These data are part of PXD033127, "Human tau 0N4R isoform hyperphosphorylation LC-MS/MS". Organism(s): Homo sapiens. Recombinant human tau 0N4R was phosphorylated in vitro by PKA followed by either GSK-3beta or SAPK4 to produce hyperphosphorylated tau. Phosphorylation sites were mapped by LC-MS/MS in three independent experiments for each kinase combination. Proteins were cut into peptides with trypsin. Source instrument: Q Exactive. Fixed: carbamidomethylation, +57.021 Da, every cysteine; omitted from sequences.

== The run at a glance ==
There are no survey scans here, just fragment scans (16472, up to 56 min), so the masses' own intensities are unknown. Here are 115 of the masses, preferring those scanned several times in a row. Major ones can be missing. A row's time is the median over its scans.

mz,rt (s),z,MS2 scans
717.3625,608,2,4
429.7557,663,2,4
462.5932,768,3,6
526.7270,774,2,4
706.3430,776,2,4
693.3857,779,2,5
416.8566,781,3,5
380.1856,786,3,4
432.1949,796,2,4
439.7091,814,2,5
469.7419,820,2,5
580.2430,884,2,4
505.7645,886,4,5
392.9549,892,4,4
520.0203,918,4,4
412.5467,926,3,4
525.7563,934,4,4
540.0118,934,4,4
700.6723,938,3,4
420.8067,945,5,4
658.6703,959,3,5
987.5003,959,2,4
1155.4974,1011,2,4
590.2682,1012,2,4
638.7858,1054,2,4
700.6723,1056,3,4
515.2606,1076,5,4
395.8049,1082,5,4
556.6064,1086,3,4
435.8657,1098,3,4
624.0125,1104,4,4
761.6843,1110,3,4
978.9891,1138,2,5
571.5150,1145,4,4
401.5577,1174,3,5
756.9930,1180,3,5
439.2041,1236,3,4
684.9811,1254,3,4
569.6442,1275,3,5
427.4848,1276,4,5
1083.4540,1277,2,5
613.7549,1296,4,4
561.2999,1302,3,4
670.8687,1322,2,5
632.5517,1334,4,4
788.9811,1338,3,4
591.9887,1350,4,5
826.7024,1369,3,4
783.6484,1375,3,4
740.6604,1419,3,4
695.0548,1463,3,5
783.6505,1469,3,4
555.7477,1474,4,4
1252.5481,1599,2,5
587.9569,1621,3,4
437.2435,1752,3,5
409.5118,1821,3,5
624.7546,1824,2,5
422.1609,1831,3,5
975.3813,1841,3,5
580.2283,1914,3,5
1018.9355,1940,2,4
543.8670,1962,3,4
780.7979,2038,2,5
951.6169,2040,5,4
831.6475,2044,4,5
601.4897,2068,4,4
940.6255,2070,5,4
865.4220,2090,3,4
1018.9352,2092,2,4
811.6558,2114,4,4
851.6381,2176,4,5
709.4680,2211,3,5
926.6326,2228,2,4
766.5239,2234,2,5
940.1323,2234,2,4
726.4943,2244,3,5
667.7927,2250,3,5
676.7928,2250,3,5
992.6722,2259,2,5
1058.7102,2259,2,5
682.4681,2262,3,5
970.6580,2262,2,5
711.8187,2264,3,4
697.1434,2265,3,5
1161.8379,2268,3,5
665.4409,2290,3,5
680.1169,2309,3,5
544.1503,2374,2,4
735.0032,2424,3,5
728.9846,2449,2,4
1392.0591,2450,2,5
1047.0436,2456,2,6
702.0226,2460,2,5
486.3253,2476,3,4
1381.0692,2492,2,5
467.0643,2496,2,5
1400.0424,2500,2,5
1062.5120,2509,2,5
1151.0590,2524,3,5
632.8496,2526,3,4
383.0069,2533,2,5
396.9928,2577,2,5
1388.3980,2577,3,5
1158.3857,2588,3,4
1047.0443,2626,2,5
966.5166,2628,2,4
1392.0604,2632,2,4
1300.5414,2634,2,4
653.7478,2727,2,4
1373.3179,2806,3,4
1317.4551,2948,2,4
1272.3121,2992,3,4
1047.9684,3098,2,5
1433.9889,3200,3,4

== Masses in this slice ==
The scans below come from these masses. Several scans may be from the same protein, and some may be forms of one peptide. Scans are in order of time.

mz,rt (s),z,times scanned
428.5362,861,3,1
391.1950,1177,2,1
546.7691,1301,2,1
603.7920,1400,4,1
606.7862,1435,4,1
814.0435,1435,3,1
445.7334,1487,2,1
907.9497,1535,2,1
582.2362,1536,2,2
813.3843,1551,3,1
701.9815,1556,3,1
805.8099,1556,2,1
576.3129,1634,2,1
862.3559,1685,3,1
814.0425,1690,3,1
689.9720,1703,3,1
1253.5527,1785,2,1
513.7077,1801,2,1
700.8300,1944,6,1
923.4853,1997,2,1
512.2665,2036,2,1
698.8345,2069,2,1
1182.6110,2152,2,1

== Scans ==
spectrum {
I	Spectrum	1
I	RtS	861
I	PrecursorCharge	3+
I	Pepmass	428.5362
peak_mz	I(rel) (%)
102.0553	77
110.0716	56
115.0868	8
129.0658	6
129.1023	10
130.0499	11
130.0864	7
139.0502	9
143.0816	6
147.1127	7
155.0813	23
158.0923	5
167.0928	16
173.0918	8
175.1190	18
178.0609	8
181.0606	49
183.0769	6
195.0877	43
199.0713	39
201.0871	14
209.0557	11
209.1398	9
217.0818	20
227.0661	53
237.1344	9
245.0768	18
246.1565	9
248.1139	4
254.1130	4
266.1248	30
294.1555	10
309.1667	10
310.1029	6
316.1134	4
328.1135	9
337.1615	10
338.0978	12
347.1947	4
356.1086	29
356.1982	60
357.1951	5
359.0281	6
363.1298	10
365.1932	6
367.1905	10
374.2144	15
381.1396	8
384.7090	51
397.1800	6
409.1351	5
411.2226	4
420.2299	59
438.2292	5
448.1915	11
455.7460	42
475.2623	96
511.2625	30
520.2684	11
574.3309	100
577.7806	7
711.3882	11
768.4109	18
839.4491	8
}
Proposed peptide: EDEAAGHVTQAR
ID confidence: high, 99%
Protein: a variant or close relative of Microtubule-associated protein tau (MAPT, P10636)
Explained peaks:
a1 102.0553
immonium H 110.0716
int. AA-CO 115.0868
int. AG 129.0658
int. AA 143.0816
y1-NH3 158.0923
int. GH-CO 167.0928
int. EA-CO 173.0918
y1 175.1190
int. EA-H2O 183.0769
int. GH 195.0877
int. EA 201.0871
int. HV-CO 209.1398
a2 217.0818
b2-H2O 227.0661
int. HV 237.1344
b2 245.0768
y2 246.1565
int. AGH 266.1248
int. GHV 294.1555
int. DEA 316.1134
int. AAGH 337.1615
y6-H2O²⁺ 347.1947
b3-H2O 356.1086
y6²⁺ 356.1982
int. AGHV 365.1932
y3 374.2144
y7²⁺ 384.7090
y8-H2O²⁺ 411.2226
y8²⁺ 420.2299
y9²⁺ 455.7460
y4 475.2623
y10-H2O²⁺ 511.2625
y10²⁺ 520.2684
y5 574.3309
y11²⁺ 577.7806
y6 711.3882
y7 768.4109
y8 839.4491

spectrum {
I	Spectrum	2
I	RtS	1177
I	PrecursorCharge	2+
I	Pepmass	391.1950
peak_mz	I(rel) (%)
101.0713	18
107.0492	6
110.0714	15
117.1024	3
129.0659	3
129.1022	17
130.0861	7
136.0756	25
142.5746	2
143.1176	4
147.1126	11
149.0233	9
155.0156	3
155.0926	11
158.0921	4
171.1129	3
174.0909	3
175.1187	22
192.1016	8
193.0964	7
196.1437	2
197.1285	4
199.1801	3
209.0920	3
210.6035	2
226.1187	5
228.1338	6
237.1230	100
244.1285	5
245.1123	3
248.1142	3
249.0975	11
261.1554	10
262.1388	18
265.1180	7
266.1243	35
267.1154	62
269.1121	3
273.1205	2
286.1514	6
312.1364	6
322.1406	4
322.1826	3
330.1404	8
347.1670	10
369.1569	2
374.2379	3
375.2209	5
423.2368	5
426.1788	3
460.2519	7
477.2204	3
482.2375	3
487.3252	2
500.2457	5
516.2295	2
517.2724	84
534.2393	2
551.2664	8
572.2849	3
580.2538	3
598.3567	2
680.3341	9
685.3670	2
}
Proposed peptide: TYGLGDR
ID confidence: high, 98%
Protein: Microtubule-associated protein tau (MAPT, P10636)
Explained peaks:
immonium Y 136.0756
int. GL-CO 143.1176
y1-NH3 158.0921
int. GL 171.1129
y1 175.1187
int. GLG 228.1338
a2 237.1230
b2 265.1180
y2-NH3 273.1205
b3 322.1406
y3-NH3 330.1404
y3 347.1670
y4 460.2519
y5-NH3 500.2457
y5 517.2724
y6 680.3341

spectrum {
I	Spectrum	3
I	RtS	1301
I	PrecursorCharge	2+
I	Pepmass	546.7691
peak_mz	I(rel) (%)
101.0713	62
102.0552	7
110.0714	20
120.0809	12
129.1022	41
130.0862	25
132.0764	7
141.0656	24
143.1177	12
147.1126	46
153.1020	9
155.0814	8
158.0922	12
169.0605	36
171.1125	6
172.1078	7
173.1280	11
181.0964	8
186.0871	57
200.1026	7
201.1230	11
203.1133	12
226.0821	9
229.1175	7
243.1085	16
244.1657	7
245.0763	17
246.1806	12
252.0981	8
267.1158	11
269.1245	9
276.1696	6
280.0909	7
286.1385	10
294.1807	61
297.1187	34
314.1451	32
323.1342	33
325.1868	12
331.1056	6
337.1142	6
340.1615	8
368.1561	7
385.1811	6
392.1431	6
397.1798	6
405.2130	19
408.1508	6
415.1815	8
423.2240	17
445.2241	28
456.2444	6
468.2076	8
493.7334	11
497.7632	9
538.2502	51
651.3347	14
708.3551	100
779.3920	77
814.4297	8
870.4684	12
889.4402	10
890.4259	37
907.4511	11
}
Proposed peptide: QGQQITMMR
ID confidence: fairly high, 95%
Protein: Cytosolic 5'-nucleotidase 1B (NT5C1B, Q96P26)
Explained peaks:
a1 101.0713
a2 158.0922
b2-NH3 169.0605
b2 186.0871
b3-NH3 297.1187
b3 314.1451
y7-H2O²⁺ 445.2241
y4 538.2502
y5 651.3347
y6 779.3920
y7-H2O 889.4402
y7-NH3 890.4259
y7 907.4511

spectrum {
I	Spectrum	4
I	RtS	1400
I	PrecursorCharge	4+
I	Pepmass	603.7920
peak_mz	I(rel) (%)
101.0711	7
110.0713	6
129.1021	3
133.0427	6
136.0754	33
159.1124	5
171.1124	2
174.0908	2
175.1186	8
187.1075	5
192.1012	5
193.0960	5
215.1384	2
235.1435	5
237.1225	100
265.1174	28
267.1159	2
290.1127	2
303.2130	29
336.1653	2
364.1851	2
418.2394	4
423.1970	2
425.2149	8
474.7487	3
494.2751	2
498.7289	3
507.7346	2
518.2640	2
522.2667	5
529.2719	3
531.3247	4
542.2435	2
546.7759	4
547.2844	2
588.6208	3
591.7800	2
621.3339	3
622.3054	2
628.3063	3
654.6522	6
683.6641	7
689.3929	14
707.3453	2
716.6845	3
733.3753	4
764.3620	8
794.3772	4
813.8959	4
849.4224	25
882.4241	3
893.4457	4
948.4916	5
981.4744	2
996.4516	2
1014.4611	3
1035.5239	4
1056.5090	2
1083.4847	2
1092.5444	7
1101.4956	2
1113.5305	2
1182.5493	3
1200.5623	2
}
Proposed peptide: TYVSPTHVGSGAYGSVCSAIDKR
ID confidence: fairly high, 90%
Protein: Mitogen-activated protein kinase 13 (MAPK13, O15264)
Explained peaks:
immonium H 110.0713
immonium C(cam) 133.0427
immonium Y 136.0754
int. VS-CO 159.1124
y1 175.1186
int. VS 187.1075
a2 237.1225
b2 265.1174
y2 303.2130
int. PTH 336.1653
b3 364.1851
y3 418.2394
int. SPTH 423.1970
y7²⁺ 425.2149
y8²⁺ 474.7487
y9²⁺ 518.2640
y4 531.3247
y10²⁺ 546.7759
y17³⁺ 588.6208
y18³⁺ 622.3054
y11²⁺ 628.3063
y19³⁺ 654.6522
y20³⁺ 683.6641
y6 689.3929
y21³⁺ 716.6845
y15²⁺ 764.3620
y16²⁺ 813.8959
y7 849.4224
y17²⁺ 882.4241
y8 948.4916
y19²⁺ 981.4744
y9 1035.5239
y10 1092.5444

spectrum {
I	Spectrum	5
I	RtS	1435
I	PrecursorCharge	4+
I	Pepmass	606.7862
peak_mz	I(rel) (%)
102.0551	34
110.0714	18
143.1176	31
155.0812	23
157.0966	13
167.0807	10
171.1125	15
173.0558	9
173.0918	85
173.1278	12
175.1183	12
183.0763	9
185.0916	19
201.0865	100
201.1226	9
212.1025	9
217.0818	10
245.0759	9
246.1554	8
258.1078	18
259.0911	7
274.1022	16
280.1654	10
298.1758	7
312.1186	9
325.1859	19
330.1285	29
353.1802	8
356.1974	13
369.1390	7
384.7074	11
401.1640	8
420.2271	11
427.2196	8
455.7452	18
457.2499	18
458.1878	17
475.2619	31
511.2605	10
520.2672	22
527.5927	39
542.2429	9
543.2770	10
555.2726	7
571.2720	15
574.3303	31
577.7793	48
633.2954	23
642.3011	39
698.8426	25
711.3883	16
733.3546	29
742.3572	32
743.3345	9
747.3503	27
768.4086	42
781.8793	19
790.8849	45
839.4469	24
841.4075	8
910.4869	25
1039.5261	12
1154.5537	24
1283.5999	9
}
Against scan 1, the neutral mass is about 1140.53 Da heavier. Recurring here: that scan's y6²⁺, y7, y7²⁺, y8, y8²⁺, y9²⁺, y10²⁺ and y11²⁺.
Proposed peptide: AEEAGIGDTPSLEDEAAGHVTQAR
ID confidence: high, 99%
Protein: a variant or close relative of Microtubule-associated protein tau (MAPT, P10636)
Explained peaks:
immonium E 102.0551
immonium H 110.0714
int. GI-CO 143.1176
int. PS-CO 157.0966
int. PS-H2O 167.0807
int. GI 171.1125
int. GD 173.0558
a2 173.0918
int. SL-CO 173.1278
y1 175.1183
b2-H2O 183.0763
int. PS 185.0916
b2 201.0865
int. SL 201.1226
int. DT 217.0818
int. ED 245.0759
y2 246.1554
int. EAG 258.1078
int. EE 259.0911
int. GDT 274.1022
int. PSL-H2O 280.1654
int. PSL 298.1758
b3-H2O 312.1186
b3 330.1285
y6²⁺ 356.1974
y7²⁺ 384.7074
b4 401.1640
y8²⁺ 420.2271
int. PSLE 427.2196
y9²⁺ 455.7452
y4-H2O 457.2499
b5 458.1878
y4 475.2619
y10-H2O²⁺ 511.2605
y10²⁺ 520.2672
y15³⁺ 527.5927
int. PSLED 542.2429
a6 543.2770
b6 571.2720
y5 574.3303
y11²⁺ 577.7793
y12-H2O²⁺ 633.2954
y12²⁺ 642.3011
y13²⁺ 698.8426
y6 711.3883
y14-H2O²⁺ 733.3546
y14²⁺ 742.3572
y7 768.4086
y15-H2O²⁺ 781.8793
y15²⁺ 790.8849
y8 839.4469
y16²⁺ 841.4075
y9 910.4869
y10 1039.5261
y11 1154.5537
y12 1283.5999

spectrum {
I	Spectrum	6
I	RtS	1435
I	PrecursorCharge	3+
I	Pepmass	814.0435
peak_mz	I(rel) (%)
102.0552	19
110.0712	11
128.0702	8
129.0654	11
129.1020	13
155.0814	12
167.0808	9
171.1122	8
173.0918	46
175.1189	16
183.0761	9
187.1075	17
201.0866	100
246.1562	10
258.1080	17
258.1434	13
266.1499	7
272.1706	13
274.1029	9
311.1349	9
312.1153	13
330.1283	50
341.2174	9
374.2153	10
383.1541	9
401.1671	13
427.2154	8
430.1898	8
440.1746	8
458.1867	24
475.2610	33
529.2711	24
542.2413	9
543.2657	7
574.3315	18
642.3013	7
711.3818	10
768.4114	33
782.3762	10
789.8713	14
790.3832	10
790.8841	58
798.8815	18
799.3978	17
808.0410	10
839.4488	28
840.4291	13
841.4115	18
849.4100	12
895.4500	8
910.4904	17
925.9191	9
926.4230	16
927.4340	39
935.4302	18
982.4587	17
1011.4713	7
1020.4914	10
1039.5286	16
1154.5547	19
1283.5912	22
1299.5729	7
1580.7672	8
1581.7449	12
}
Proposed peptide: unidentified

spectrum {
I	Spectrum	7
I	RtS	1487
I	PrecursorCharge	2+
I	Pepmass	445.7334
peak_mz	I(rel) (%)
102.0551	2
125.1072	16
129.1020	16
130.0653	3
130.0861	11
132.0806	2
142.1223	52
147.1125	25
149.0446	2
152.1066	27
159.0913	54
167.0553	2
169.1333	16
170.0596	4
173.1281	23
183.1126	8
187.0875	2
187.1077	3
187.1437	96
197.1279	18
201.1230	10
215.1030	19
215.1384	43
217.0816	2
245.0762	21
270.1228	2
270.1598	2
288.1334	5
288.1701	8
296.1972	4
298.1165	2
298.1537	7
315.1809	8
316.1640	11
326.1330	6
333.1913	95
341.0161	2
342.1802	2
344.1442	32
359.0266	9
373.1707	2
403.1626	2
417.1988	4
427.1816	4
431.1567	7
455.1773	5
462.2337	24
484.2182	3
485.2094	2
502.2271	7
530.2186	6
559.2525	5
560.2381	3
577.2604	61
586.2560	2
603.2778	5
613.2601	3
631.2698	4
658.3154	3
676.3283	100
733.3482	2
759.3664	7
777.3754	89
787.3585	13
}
Proposed peptide: LTVDEWK
ID confidence: high, 99%
Protein: Mitogen-activated protein kinase 13 (MAPK13, O15264)
Explained peaks:
immonium E 102.0551
y1-H2O 129.1020
y1-NH3 130.0861
y1 147.1125
immonium W 159.0913
int. TV-CO 173.1281
int. TV-H2O 183.1126
int. VD-CO 187.1077
a2 187.1437
b2-H2O 197.1279
int. TV 201.1230
int. VD 215.1030
b2 215.1384
int. DE-CO 217.0816
int. DE 245.0762
b3-H2O 296.1972
y2-H2O 315.1809
y2-NH3 316.1640
int. VDE-H2O 326.1330
y2 333.1913
int. VDE 344.1442
int. DEW 431.1567
y3 462.2337
y4-H2O 559.2525
y4-NH3 560.2381
y4 577.2604
y5-H2O 658.3154
y5 676.3283
y6-H2O 759.3664
y6 777.3754

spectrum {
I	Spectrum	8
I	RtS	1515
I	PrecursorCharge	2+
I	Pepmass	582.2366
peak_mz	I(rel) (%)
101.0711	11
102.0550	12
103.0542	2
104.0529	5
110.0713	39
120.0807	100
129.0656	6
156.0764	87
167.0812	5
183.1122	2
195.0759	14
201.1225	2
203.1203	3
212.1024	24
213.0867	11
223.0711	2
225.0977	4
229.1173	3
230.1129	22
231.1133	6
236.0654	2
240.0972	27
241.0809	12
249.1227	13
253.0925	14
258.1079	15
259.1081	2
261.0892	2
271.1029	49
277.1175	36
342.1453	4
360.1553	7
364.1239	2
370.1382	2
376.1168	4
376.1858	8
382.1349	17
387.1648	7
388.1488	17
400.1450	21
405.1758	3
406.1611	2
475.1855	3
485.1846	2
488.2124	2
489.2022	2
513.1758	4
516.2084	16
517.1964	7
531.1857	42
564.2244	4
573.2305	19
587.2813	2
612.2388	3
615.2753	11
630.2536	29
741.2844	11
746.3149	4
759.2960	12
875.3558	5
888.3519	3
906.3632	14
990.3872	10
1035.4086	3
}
Proposed peptide: QEFEVMEDH
ID confidence: high, 99%
Protein: Microtubule-associated protein tau (MAPT, P10636)
Explained peaks:
a1 101.0711
immonium E 102.0550
immonium M 104.0529
immonium H 110.0713
immonium F 120.0807
y1 156.0764
int. EV-CO 201.1225
int. VM-CO 203.1203
int. EV 229.1173
a2 230.1129
int. VM 231.1133
b2-H2O 240.0972
b2-NH3 241.0809
int. EF-CO 249.1227
y2-H2O 253.0925
b2 258.1079
int. EF-H2O 259.1081
int. ME 261.0892
y2 271.1029
int. EF 277.1175
int. EVM-H2O 342.1453
int. EVM 360.1553
int. MED 376.1168
int. FEV 376.1858
y3-H2O 382.1349
b3-H2O 387.1648
b3-NH3 388.1488
y3 400.1450
b3 405.1758
int. EFE 406.1611
int. VMED 475.1855
int. EVME 489.2022
y4-H2O 513.1758
b4-H2O 516.2084
b4-NH3 517.1964
y4 531.1857
precursor-H2O²⁺ 573.2305
y5-H2O 612.2388
b5-H2O 615.2753
y5 630.2536
y6-H2O 741.2844
b6-H2O 746.3149
y6 759.2960
b7-H2O 875.3558
y7-H2O 888.3519
y7 906.3632
b8-H2O 990.3872
y8 1035.4086

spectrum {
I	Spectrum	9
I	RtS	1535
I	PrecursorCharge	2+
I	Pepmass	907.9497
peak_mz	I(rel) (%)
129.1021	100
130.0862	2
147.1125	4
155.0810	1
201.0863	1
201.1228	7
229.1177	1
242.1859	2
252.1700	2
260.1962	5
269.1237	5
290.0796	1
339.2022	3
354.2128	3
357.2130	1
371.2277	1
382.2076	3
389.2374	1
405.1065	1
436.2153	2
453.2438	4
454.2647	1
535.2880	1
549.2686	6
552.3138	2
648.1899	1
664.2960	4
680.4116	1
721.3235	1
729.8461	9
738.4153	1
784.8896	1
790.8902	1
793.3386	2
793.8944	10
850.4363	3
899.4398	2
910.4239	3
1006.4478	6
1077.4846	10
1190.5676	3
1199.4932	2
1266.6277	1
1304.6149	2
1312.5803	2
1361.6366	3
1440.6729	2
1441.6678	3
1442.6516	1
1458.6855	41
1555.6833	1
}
Proposed peptide: DLKPGNLAVNEDCELK
ID confidence: high, 99%
Protein: Mitogen-activated protein kinase 13 (MAPK13, O15264) (or a close relative)
Explained peaks:
y1-H2O 129.1021
y1-NH3 130.0862
y1 147.1125
int. PG 155.0810
a2 201.1228
b2 229.1177
y2-H2O 242.1859
y2 260.1962
int. PGN 269.1237
int. CE 290.0796
b3-H2O 339.2022
b3 357.2130
y3-H2O 371.2277
int. PGNL 382.2076
y3 389.2374
int. EDC 405.1065
int. PGNLA 453.2438
b4 454.2647
y4 549.2686
int. PGNLAV 552.3138
y5 664.2960
y13²⁺ 729.8461
b7 738.4153
y14-H2O²⁺ 784.8896
y6 793.3386
y14²⁺ 793.8944
y15²⁺ 850.4363
precursor-NH3²⁺ 899.4398
y8 1006.4478
y9 1077.4846
y10 1190.5676
b12 1266.6277
y11 1304.6149
y12 1361.6366
y13-H2O 1440.6729
y13-NH3 1441.6678
y13 1458.6855

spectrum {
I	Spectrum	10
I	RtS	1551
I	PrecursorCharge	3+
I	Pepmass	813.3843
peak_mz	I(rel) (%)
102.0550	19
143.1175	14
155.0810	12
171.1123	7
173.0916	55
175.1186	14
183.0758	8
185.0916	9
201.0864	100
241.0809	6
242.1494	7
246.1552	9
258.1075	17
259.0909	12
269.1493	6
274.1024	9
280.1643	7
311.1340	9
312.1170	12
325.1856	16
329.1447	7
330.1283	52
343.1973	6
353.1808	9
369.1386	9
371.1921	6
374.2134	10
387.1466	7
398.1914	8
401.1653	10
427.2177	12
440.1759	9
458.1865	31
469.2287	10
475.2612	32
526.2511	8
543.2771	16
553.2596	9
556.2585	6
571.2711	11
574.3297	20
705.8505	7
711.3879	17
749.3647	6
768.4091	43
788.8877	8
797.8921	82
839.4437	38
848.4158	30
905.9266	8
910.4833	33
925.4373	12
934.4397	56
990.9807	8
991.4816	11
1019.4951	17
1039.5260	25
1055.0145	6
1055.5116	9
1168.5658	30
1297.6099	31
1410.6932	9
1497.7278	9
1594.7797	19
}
Proposed peptide: no confident match

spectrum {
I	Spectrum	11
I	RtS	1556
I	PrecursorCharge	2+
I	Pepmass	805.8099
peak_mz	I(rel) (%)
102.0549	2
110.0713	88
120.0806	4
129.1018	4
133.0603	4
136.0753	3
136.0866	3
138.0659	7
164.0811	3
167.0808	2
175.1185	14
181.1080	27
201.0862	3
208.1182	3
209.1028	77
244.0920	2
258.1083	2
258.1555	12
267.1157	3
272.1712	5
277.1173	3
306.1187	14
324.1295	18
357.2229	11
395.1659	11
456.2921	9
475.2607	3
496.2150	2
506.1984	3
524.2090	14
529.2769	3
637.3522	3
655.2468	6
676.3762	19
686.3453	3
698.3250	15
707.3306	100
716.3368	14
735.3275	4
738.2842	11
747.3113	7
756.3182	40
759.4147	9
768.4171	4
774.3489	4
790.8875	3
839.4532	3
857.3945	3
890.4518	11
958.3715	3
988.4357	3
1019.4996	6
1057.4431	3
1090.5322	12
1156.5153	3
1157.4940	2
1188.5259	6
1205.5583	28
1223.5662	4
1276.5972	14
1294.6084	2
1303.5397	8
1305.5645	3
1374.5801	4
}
Proposed peptide: HADAEMT(+79.97)GYVVT(+79.97)R with an M+1 precursor
ID confidence: high, 99%
Protein: Mitogen-activated protein kinase 13 (MAPK13, O15264)
Explained peaks:
immonium E 102.0549
immonium H 110.0713
immonium Y 136.0753
y1 175.1185
a2 181.1080
int. AE 201.0862
b2 209.1028
int. ADA 258.1083
y2-H3PO4 258.1555
b3-H2O 306.1187
b3 324.1295
y3-H3PO4 357.2229
b4 395.1659
y4-H3PO4 456.2921
a5 496.2150
b5-H2O 506.1984
b5 524.2090
b6 655.2468
y6-H3PO4 676.3762
b7-H3PO4 738.2842
precursor-H3PO4²⁺ 756.3182
y6 774.3489
y7-H3PO4 857.3945
b9-H3PO4 958.3715
y8-H3PO4 988.4357
b10-H3PO4 1057.4431
b11-H3PO4 1156.5153
y11-H3PO4 1303.5397
y12-H3PO4 1374.5801

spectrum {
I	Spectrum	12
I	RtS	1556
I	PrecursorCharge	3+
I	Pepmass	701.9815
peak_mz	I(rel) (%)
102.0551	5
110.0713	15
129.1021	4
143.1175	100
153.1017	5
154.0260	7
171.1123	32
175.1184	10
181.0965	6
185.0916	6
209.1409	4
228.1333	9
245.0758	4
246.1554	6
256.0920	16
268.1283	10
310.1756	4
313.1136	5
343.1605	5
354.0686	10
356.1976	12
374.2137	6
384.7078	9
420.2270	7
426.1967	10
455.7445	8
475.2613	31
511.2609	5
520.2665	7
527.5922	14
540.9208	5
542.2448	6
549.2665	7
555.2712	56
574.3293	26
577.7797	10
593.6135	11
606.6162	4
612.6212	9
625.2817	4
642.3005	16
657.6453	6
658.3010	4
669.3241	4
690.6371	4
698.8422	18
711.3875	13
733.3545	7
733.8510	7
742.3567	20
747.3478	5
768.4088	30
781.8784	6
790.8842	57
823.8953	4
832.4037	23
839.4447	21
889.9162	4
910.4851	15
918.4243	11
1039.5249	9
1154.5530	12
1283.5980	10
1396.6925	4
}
Relative to scan 5, this peptide measures about 320.19 Da lighter. The peaks in common include scan 5's y10²⁺, y11, y11²⁺, y12, y12²⁺, y13²⁺, y14²⁺ and y15²⁺.
Proposed peptide: GIGDT(+79.97)PSLEDEAAGHVTQAR
ID confidence: high, 98%
Protein: a variant or close relative of Microtubule-associated protein tau (MAPT, P10636)
Explained peaks:
immonium E 102.0551
immonium H 110.0713
a2 143.1175
b2-H2O 153.1017
b2 171.1123
y1 175.1184
int. PS 185.0916
b3 228.1333
int. ED 245.0758
y2 246.1554
b4 343.1605
int. GDT(+79.97) 354.0686
y6²⁺ 356.1976
y3 374.2137
y7²⁺ 384.7078
y8²⁺ 420.2270
b5-H3PO4 426.1967
y9²⁺ 455.7445
y4 475.2613
y10-H2O²⁺ 511.2609
y10²⁺ 520.2665
int. PSLED 542.2448
y5 574.3293
y11²⁺ 577.7797
y12²⁺ 642.3005
precursor-H3PO4³⁺ 669.3241
y13²⁺ 698.8422
y6 711.3875
y14-H2O²⁺ 733.3545
y14-NH3²⁺ 733.8510
y14²⁺ 742.3567
y7 768.4088
y15-H2O²⁺ 781.8784
y15²⁺ 790.8842
y16-H3PO4²⁺ 832.4037
y8 839.4447
y17-H3PO4²⁺ 889.9162
y9 910.4851
y18-H3PO4²⁺ 918.4243
y10 1039.5249
y11 1154.5530
y12 1283.5980

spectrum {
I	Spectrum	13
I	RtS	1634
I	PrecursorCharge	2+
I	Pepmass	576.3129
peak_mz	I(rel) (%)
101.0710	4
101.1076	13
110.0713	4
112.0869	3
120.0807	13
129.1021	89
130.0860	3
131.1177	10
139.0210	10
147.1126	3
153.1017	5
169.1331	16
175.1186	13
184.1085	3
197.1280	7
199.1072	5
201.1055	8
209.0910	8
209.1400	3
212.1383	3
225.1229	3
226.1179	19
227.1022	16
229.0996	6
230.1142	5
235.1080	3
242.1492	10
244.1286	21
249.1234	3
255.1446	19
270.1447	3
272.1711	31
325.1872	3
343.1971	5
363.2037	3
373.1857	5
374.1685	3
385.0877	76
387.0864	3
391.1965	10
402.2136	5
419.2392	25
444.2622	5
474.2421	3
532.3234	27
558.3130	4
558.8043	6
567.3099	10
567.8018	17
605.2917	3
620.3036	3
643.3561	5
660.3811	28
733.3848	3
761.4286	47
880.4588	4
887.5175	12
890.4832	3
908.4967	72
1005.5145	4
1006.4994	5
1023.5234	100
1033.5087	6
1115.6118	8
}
Proposed peptide: KDFTQLFPR
ID confidence: high, 99%
Protein: Mitogen-activated protein kinase 13 (MAPK13, O15264)
Explained peaks:
immonium Q 101.0710
a1 101.1076
immonium R-NH3 112.0869
immonium F 120.0807
y1 175.1186
b2-H2O 226.1179
b2-NH3 227.1022
int. TQ 230.1142
int. QL 242.1492
b2 244.1286
int. FT 249.1234
y2-NH3 255.1446
y2 272.1711
int. TQL-H2O 325.1872
int. TQL 343.1971
a3 363.2037
b3-H2O 373.1857
b3-NH3 374.1685
b3 391.1965
y3-NH3 402.2136
y3 419.2392
y4 532.3234
precursor-H2O²⁺ 567.3099
precursor-NH3²⁺ 567.8018
b5 620.3036
y5-NH3 643.3561
y5 660.3811
b6 733.3848
y6 761.4286
b7 880.4588
y7-H2O 890.4832
y7 908.4967
y8-H2O 1005.5145
y8-NH3 1006.4994
y8 1023.5234

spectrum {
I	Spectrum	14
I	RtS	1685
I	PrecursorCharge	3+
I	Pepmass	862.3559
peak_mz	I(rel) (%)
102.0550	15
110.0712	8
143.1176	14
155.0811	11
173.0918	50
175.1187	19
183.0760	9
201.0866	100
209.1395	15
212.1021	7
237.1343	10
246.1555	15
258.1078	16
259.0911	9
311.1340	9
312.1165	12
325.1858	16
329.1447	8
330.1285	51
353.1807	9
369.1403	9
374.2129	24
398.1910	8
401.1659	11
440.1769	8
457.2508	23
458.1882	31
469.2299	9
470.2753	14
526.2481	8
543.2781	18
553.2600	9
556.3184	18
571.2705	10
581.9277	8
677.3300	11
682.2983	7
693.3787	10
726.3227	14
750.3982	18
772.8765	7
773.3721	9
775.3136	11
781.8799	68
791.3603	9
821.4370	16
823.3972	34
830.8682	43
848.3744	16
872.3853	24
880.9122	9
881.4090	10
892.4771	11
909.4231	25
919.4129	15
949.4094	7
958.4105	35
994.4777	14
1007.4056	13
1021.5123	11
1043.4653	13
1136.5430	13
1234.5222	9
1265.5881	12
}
Proposed peptide: AEEAGIGDT(+79.97)PSLEDEAAGHVT(+79.97)QAR with an M+1 precursor
ID confidence: high, 99%
Protein: a variant or close relative of Microtubule-associated protein tau (MAPT, P10636)
Explained peaks:
immonium E 102.0550
immonium H 110.0712
a2 173.0918
y1 175.1187
b2-H2O 183.0760
b2 201.0866
int. HV-CO 209.1395
int. HV 237.1343
y2 246.1555
int. EAG 258.1078
int. EE 259.0911
b3-H2O 312.1165
int. EAAG 329.1447
b3 330.1285
y3 374.2129
b4 401.1659
b5-H2O 440.1769
y4-H3PO4 457.2508
b5 458.1882
a6 543.2781
b6-H2O 553.2600
y5-H3PO4 556.3184
b6 571.2705
y6-H3PO4 693.3787
y7-H3PO4 750.3982
y15-H3PO4²⁺ 781.8799
y6 791.3603
y8-H3PO4 821.4370
y15²⁺ 830.8682
y7 848.3744
y16-H3PO4²⁺ 872.3853
y9-H3PO4 892.4771
y8 919.4129
y18-H3PO4²⁺ 958.4105
y18²⁺ 1007.4056
y10-H3PO4 1021.5123
y20-H3PO4²⁺ 1043.4653
y11-H3PO4 1136.5430
y11 1234.5222
y12-H3PO4 1265.5881

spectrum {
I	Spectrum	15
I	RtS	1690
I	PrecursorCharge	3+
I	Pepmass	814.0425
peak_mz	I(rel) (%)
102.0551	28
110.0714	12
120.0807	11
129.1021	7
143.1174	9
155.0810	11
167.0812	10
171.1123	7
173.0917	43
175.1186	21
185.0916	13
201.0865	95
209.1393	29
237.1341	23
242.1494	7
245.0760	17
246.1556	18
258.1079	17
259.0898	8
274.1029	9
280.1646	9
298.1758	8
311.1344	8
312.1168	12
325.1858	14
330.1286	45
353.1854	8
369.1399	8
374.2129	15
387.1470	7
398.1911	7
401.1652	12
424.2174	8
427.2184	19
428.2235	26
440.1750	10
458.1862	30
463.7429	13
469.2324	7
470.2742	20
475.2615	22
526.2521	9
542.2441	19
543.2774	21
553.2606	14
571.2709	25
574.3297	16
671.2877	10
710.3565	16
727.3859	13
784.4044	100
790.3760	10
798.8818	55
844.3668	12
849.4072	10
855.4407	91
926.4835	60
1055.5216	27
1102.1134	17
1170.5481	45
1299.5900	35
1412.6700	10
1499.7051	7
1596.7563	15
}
Relative to scan 5, this peptide measures about 15.99 Da heavier. The peaks in common include scan 5's b3, b4, b5, b6, y1, y2, y4 and y5. Shifted by that mass, divided by the ion's charge: that scan's y6 to 727.3859, y7 to 784.4044, y8 to 855.4407, y8²⁺ to 428.2235, y9 to 926.4835.
Proposed peptide: AEEAGIGDTPSLEDEAAGH(+15.99)VTQAR
ID confidence: fairly high, 90%
Protein: a variant or close relative of Microtubule-associated protein tau (MAPT, P10636)
Explained peaks:
immonium E 102.0551
immonium H 110.0714
int. GI-CO 143.1174
int. PS-H2O 167.0812
int. GI 171.1123
a2 173.0917
y1 175.1186
int. PS 185.0916
b2 201.0865
int. AGI 242.1494
int. ED 245.0760
y2 246.1556
int. EAG 258.1079
int. EE 259.0898
int. GDT 274.1029
int. PSL-H2O 280.1646
int. PSL 298.1758
b3-H2O 312.1168
b3 330.1286
y3 374.2129
int. EEAG 387.1470
b4 401.1652
int. PSLE 427.2184
y8²⁺ 428.2235
b5-H2O 440.1750
b5 458.1862
y9²⁺ 463.7429
y4 475.2615
int. PSLED 542.2441
a6 543.2774
b6-H2O 553.2606
b6 571.2709
y5 574.3297
int. PSLEDE 671.2877
y6-NH3 710.3565
y6 727.3859
y7 784.4044
y15-NH3²⁺ 790.3760
y15²⁺ 798.8818
b9 844.3668
y16²⁺ 849.4072
y8 855.4407
y9 926.4835
y10 1055.5216
y11 1170.5481
y12 1299.5900
y13 1412.6700
y14 1499.7051
y15 1596.7563

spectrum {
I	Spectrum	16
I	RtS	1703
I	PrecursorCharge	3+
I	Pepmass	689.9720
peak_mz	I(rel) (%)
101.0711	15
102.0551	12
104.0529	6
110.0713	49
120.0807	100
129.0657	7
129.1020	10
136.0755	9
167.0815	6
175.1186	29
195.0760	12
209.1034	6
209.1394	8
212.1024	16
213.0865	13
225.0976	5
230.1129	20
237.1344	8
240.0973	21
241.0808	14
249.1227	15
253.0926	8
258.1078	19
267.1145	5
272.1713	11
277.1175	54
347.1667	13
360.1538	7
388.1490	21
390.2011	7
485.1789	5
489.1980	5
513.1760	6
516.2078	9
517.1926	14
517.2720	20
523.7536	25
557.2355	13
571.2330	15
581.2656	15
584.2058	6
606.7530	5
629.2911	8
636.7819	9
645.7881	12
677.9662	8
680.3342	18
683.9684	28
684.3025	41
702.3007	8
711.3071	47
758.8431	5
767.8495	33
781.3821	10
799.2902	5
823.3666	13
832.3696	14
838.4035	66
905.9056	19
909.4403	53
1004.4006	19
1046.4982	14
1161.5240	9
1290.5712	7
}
Proposed peptide: no reliable match

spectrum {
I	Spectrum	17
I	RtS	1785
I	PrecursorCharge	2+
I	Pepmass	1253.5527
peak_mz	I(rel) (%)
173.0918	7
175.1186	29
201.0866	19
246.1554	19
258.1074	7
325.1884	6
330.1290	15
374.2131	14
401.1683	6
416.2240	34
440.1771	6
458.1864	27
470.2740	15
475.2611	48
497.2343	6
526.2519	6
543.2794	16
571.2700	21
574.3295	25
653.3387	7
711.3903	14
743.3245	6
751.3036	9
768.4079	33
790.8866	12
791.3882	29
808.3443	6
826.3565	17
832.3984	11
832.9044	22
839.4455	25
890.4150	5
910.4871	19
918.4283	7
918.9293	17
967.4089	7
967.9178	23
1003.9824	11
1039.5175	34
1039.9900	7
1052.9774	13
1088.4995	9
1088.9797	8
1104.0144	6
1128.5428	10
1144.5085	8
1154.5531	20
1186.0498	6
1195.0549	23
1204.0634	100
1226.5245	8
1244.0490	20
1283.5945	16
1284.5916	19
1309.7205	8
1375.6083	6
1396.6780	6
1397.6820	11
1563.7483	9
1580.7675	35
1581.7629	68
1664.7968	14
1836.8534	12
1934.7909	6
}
Proposed peptide: AEEAGIGDT(+79.97)PSLEDEAAGHVTQAR with an M+2 precursor
ID confidence: high, 99%
Protein: a variant or close relative of Microtubule-associated protein tau (MAPT, P10636)
Explained peaks:
a2 173.0918
y1 175.1186
b2 201.0866
y2 246.1554
int. EAG 258.1074
b3 330.1290
y3 374.2131
b4 401.1683
b5-H2O 440.1771
b5 458.1864
y4 475.2611
a6 543.2794
b6 571.2700
y5 574.3295
y6 711.3903
b8 743.3245
y7 768.4079
y15²⁺ 790.8866
y15²⁺+i 791.3882
b9-H3PO4 826.3565
y16-H3PO4²⁺ 832.3984
y16-H3PO4²⁺+i 832.9044
y8 839.4455
y9 910.4871
y18-H3PO4²⁺ 918.4283
y18-H3PO4²⁺+i 918.9293
y18²⁺ 967.4089
y18²⁺+i 967.9178
y10 1039.5175
y11 1154.5531
y12 1283.5945
y12+i 1284.5916
y13 1396.6780
y13+i 1397.6820
y15-NH3 1563.7483
y15 1580.7675
y15+i 1581.7629

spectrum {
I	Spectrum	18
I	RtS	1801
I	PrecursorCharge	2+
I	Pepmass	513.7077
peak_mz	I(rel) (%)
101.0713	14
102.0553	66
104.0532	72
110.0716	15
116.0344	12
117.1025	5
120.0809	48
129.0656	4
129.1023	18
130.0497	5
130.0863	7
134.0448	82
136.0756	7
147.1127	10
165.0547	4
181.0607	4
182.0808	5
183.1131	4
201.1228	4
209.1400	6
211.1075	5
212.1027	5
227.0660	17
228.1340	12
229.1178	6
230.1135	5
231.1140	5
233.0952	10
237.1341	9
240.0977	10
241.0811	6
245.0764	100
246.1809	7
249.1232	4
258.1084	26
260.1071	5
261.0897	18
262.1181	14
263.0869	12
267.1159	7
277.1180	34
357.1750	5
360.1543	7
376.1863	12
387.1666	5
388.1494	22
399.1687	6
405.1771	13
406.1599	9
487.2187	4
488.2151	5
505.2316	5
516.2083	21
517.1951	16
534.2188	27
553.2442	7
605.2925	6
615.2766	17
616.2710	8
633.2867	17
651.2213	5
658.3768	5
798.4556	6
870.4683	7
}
Against scan 8, this peptide measures about 137.06 Da lighter. Recurring here: that scan's b2 and b3. Moved by the same mass: scan 8's y2 to 134.0448 (y1 here), y3 to 263.0869 (y2 here).
Proposed peptide: QEFEVMED
ID confidence: high, 99%
Protein: Microtubule-associated protein tau (MAPT, P10636)
Explained peaks:
a1 101.0713
immonium E 102.0553
immonium M 104.0532
y1-H2O 116.0344
immonium F 120.0809
y1 134.0448
int. EV-CO 201.1228
int. EV-H2O 211.1075
int. EV 229.1178
a2 230.1135
int. VM 231.1140
int. ME-CO 233.0952
b2-H2O 240.0977
b2-NH3 241.0811
y2-H2O 245.0764
int. EF-CO 249.1232
b2 258.1084
int. ME 261.0897
y2 263.0869
int. EF 277.1180
int. FEV 376.1863
b3-H2O 387.1666
b3-NH3 388.1494
b3 405.1771
int. EFE 406.1599
int. EFEV 505.2316
b4-H2O 516.2083
b4-NH3 517.1951
b4 534.2188
a5 605.2925
b5-H2O 615.2766
b5 633.2867

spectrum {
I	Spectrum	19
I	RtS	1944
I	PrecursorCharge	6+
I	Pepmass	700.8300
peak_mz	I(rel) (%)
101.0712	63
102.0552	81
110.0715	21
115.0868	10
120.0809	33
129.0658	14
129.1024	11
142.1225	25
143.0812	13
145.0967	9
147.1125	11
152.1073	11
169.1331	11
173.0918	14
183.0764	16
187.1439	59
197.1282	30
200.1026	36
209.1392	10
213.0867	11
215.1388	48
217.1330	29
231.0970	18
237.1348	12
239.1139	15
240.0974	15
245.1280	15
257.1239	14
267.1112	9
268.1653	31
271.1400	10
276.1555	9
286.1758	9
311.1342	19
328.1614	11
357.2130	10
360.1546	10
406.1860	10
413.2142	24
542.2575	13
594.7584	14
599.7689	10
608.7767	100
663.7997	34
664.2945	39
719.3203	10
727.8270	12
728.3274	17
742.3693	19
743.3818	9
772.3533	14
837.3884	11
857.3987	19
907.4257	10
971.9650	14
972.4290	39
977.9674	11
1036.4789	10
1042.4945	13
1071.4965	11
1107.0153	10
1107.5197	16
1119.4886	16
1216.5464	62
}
Proposed peptide: LTAAQALTHPFFEPFRDPEEETEAQQPFDDSLEHEK
ID confidence: fairly high, 90%
Protein: Mitogen-activated protein kinase 13 (MAPK13, O15264)
Explained peaks:
immonium Q 101.0712
immonium E 102.0552
immonium H 110.0715
int. AA-CO 115.0868
immonium F 120.0809
y1-H2O 129.1024
int. AA 143.0812
int. TA-CO 145.0967
y1 147.1125
int. TA 173.0918
a2 187.1439
b2-H2O 197.1282
int. AQ 200.1026
int. DP 213.0867
b2 215.1388
int. PF-CO 217.1330
int. ET 231.0970
int. TH 239.1139
int. PF 245.1280
int. QQ 257.1239
b3-H2O 268.1653
int. AAQ 271.1400
y2 276.1555
b3 286.1758
int. AQQ 328.1614
b4 357.2130
int. PFD 360.1546
y10³⁺ 406.1860
y3 413.2142
y4 542.2575
y10-H2O²⁺ 599.7689
y10²⁺ 608.7767
y11-H2O²⁺ 663.7997
y11-NH3²⁺ 664.2945
y12-H2O²⁺ 727.8270
y12-NH3²⁺ 728.3274
y6 742.3693
y13²⁺ 772.3533
y7 857.3987
y8 972.4290
y9 1119.4886
y10 1216.5464

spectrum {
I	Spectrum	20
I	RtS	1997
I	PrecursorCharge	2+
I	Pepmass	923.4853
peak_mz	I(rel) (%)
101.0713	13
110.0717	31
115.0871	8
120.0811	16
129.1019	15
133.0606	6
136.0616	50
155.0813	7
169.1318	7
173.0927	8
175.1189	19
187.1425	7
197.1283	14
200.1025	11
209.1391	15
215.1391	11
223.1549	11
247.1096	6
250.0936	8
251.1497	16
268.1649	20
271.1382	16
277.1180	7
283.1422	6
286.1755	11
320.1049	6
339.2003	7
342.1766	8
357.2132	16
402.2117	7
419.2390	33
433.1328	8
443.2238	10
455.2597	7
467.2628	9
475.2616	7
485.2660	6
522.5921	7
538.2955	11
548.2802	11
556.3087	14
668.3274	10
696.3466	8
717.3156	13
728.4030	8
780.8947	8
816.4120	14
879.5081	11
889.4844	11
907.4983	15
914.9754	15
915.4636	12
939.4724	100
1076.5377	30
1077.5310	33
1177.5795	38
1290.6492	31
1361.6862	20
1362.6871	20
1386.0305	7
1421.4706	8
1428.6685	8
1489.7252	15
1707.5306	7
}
Relative to scan 19, the neutral mass is about 2353.98 Da lighter. Recurring here: scan 19's b2, b3 and b4.
Proposed peptide: LTAAQALTHPFFEPFR
ID confidence: high, 99%
Protein: Mitogen-activated protein kinase 13 (MAPK13, O15264)
Explained peaks:
immonium Q 101.0713
immonium H 110.0717
immonium F 120.0811
int. TA-H2O 155.0813
int. TA 173.0927
y1 175.1189
a2 187.1425
b2-H2O 197.1283
int. AQ 200.1025
b2 215.1391
b3-H2O 268.1649
int. AAQ 271.1382
int. FE 277.1180
b3 286.1755
b4-H2O 339.2003
int. AAQA 342.1766
b4 357.2132
y3-NH3 402.2117
y3 419.2390
b5-H2O 467.2628
b5 485.2660
b6-H2O 538.2955
y4 548.2802
b6 556.3087
y13²⁺ 780.8947
y14²⁺ 816.4120
a9 879.5081
b9-H2O 889.4844
b9 907.4983
precursor-NH3²⁺ 914.9754
y7 939.4724
y8 1076.5377
y9 1177.5795
y10 1290.6492
y11 1361.6862
y11+i 1362.6871

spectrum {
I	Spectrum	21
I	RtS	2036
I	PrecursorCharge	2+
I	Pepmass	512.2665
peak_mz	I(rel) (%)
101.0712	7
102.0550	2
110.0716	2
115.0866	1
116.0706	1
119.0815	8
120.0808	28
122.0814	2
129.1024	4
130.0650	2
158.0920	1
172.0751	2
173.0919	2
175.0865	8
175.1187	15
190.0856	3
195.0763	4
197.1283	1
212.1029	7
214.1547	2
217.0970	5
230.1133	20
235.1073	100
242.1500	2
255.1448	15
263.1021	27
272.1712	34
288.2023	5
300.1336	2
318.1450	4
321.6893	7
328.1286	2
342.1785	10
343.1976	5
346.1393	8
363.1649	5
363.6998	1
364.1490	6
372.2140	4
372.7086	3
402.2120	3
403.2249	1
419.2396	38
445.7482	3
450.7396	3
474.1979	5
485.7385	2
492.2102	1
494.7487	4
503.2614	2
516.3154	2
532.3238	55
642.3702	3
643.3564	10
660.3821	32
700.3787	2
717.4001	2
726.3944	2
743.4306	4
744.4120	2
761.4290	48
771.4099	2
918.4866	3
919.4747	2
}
Relative to scan 13, this peptide measures about 128.09 Da lighter. Shared peaks include scan 13's y1, y2, y3, y4, y5 and y6. Shifted by that mass: that scan's b3 to 263.1021 (b2 here), b5 to 492.2102 (b4 here).
Proposed peptide: DFTQLFPR
ID confidence: high, 99%
Protein: Mitogen-activated protein kinase 13 (MAPK13, O15264)
Explained peaks:
immonium Q 101.0712
immonium F 120.0808
y1-NH3 158.0920
y1 175.1187
int. TQ-H2O 212.1029
int. QL-CO 214.1547
int. TQ 230.1133
a2 235.1073
int. QL 242.1500
y2-NH3 255.1448
b2 263.1021
y2 272.1712
int. TQL 343.1976
b3-H2O 346.1393
b3 364.1490
y6-H2O²⁺ 372.2140
y6-NH3²⁺ 372.7086
y3-NH3 402.2120
y3 419.2396
y7-H2O²⁺ 445.7482
b4-H2O 474.1979
b4 492.2102
precursor-H2O²⁺ 503.2614
y4 532.3238
y5-NH3 643.3564
y5 660.3821
y6 761.4290

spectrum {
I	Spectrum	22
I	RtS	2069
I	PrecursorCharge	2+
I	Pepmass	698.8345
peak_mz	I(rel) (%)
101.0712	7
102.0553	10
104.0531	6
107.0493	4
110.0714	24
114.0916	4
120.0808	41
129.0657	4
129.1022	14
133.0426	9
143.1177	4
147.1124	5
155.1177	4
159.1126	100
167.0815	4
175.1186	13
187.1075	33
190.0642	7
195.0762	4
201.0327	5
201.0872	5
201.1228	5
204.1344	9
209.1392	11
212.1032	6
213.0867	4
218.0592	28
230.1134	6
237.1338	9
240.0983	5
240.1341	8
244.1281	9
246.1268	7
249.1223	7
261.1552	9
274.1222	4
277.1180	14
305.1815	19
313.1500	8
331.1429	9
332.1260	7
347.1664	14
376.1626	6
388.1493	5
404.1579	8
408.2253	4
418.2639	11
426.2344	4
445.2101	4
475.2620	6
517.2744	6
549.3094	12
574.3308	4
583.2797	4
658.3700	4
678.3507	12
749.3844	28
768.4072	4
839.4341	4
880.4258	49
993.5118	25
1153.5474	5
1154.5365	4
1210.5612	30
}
Proposed peptide: SVGCIMAEMLTGK
ID confidence: fairly high, 95%
Protein: Mitogen-activated protein kinase 13 (MAPK13, O15264) (or a close relative)
Explained peaks:
immonium E 102.0553
immonium M 104.0531
y1-H2O 129.1022
immonium C(cam) 133.0426
y1 147.1124
a2 159.1126
b2 187.1075
int. GC-CO 190.0642
int. AE 201.0872
y2 204.1344
int. GC 218.0592
b3 244.1281
int. CI-CO 246.1268
int. CI 274.1222
y3 305.1815
int. GCI 331.1429
int. MAE 332.1260
a4 376.1626
b4 404.1579
y4 418.2639
int. IMAE 445.2101
y5 549.3094
y6 678.3507
y7 749.3844
y8 880.4258
y9 993.5118
y10 1153.5474
y11 1210.5612

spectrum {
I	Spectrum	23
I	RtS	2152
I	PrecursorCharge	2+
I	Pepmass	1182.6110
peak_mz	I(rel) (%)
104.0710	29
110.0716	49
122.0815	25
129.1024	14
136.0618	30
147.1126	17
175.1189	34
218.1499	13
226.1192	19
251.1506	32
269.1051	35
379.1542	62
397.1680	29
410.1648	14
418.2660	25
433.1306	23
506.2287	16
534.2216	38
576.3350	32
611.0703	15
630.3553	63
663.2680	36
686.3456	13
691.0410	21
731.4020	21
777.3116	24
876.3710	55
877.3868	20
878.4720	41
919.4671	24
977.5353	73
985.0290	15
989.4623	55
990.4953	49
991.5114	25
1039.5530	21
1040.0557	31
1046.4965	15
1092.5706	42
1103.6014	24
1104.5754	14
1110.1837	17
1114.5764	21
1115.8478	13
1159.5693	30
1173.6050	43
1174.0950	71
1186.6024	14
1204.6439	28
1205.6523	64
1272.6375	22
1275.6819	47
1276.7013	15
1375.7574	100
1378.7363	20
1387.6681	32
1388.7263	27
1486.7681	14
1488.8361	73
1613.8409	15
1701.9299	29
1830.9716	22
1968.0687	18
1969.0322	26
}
Proposed peptide: HMQHENVIGLLDVFTPASSLR
ID confidence: high, 99%
Protein: Mitogen-activated protein kinase 13 (MAPK13, O15264)
Explained peaks:
immonium H 110.0716
y1 175.1189
b2 269.1051
b3-H2O 379.1542
b3 397.1680
a4 506.2287
b4 534.2216
y6 630.3553
b5 663.2680
y7 731.4020
b6 777.3116
b7 876.3710
y8 878.4720
y9 977.5353
b8 989.4623
y19-H2O²⁺ 1039.5530
y19-NH3²⁺ 1040.0557
b9 1046.4965
y10 1092.5706
b10 1159.5693
precursor-H2O²⁺ 1173.6050
precursor-NH3²⁺ 1174.0950
y11 1205.6523
b11 1272.6375
y13 1375.7574
b12 1387.6681
b13 1486.7681
y14 1488.8361
y16 1701.9299
y17 1830.9716
y18 1968.0687

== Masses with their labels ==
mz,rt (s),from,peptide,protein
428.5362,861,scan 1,EDEAAGHVTQAR,a variant or close relative of MAPT
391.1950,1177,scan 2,TYGLGDR,MAPT
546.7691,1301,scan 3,QGQQITMMR,NT5C1B
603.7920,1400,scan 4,TYVSPTHVGSGAYGSVCSAIDKR,MAPK13
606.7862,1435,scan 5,AEEAGIGDTPSLEDEAAGHVTQAR,a variant or close relative of MAPT
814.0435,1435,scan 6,unlabelled,-
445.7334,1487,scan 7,LTVDEWK,MAPK13
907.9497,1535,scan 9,DLKPGNLAVNEDCELK,MAPK13 (or a close relative)
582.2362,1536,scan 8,QEFEVMEDH,MAPT
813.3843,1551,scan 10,unlabelled,-
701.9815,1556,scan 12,GIGDT(+79.97)PSLEDEAAGHVTQAR,a variant or close relative of MAPT
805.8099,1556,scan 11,HADAEMT(+79.97)GYVVT(+79.97)R with an M+1 precursor,MAPK13
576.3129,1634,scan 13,KDFTQLFPR,MAPK13
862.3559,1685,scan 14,AEEAGIGDT(+79.97)PSLEDEAAGHVT(+79.97)QAR with an M+1 precursor,a variant or close relative of MAPT
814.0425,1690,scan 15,AEEAGIGDTPSLEDEAAGH(+15.99)VTQAR,a variant or close relative of MAPT
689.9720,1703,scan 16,unlabelled,-
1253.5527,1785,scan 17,AEEAGIGDT(+79.97)PSLEDEAAGHVTQAR with an M+2 precursor,a variant or close relative of MAPT
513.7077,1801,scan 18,QEFEVMED,MAPT
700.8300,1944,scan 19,LTAAQALTHPFFEPFRDPEEETEAQQPFDDSLEHEK,MAPK13
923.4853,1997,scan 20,LTAAQALTHPFFEPFR,MAPK13
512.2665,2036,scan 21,DFTQLFPR,MAPK13
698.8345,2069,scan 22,SVGCIMAEMLTGK,MAPK13 (or a close relative)
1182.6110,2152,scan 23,HMQHENVIGLLDVFTPASSLR,MAPK13

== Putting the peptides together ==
- Scans 1, 2, 5, 8, 12, 14, 15, 17 and 18: 6 peptides of Microtubule-associated protein tau (MAPT, P10636) or of its close relatives.
- Scans 4, 7, 9, 11, 13, 19, 20, 21, 22 and 23: 10 peptides of Mitogen-activated protein kinase 13 (MAPK13, O15264). These scans cover residues 24-46, 78-98, 150-165, 174-186, 208-220, 268-276 and 297-339 of its 365 residues. 2 of the peptides could also come from a close relative.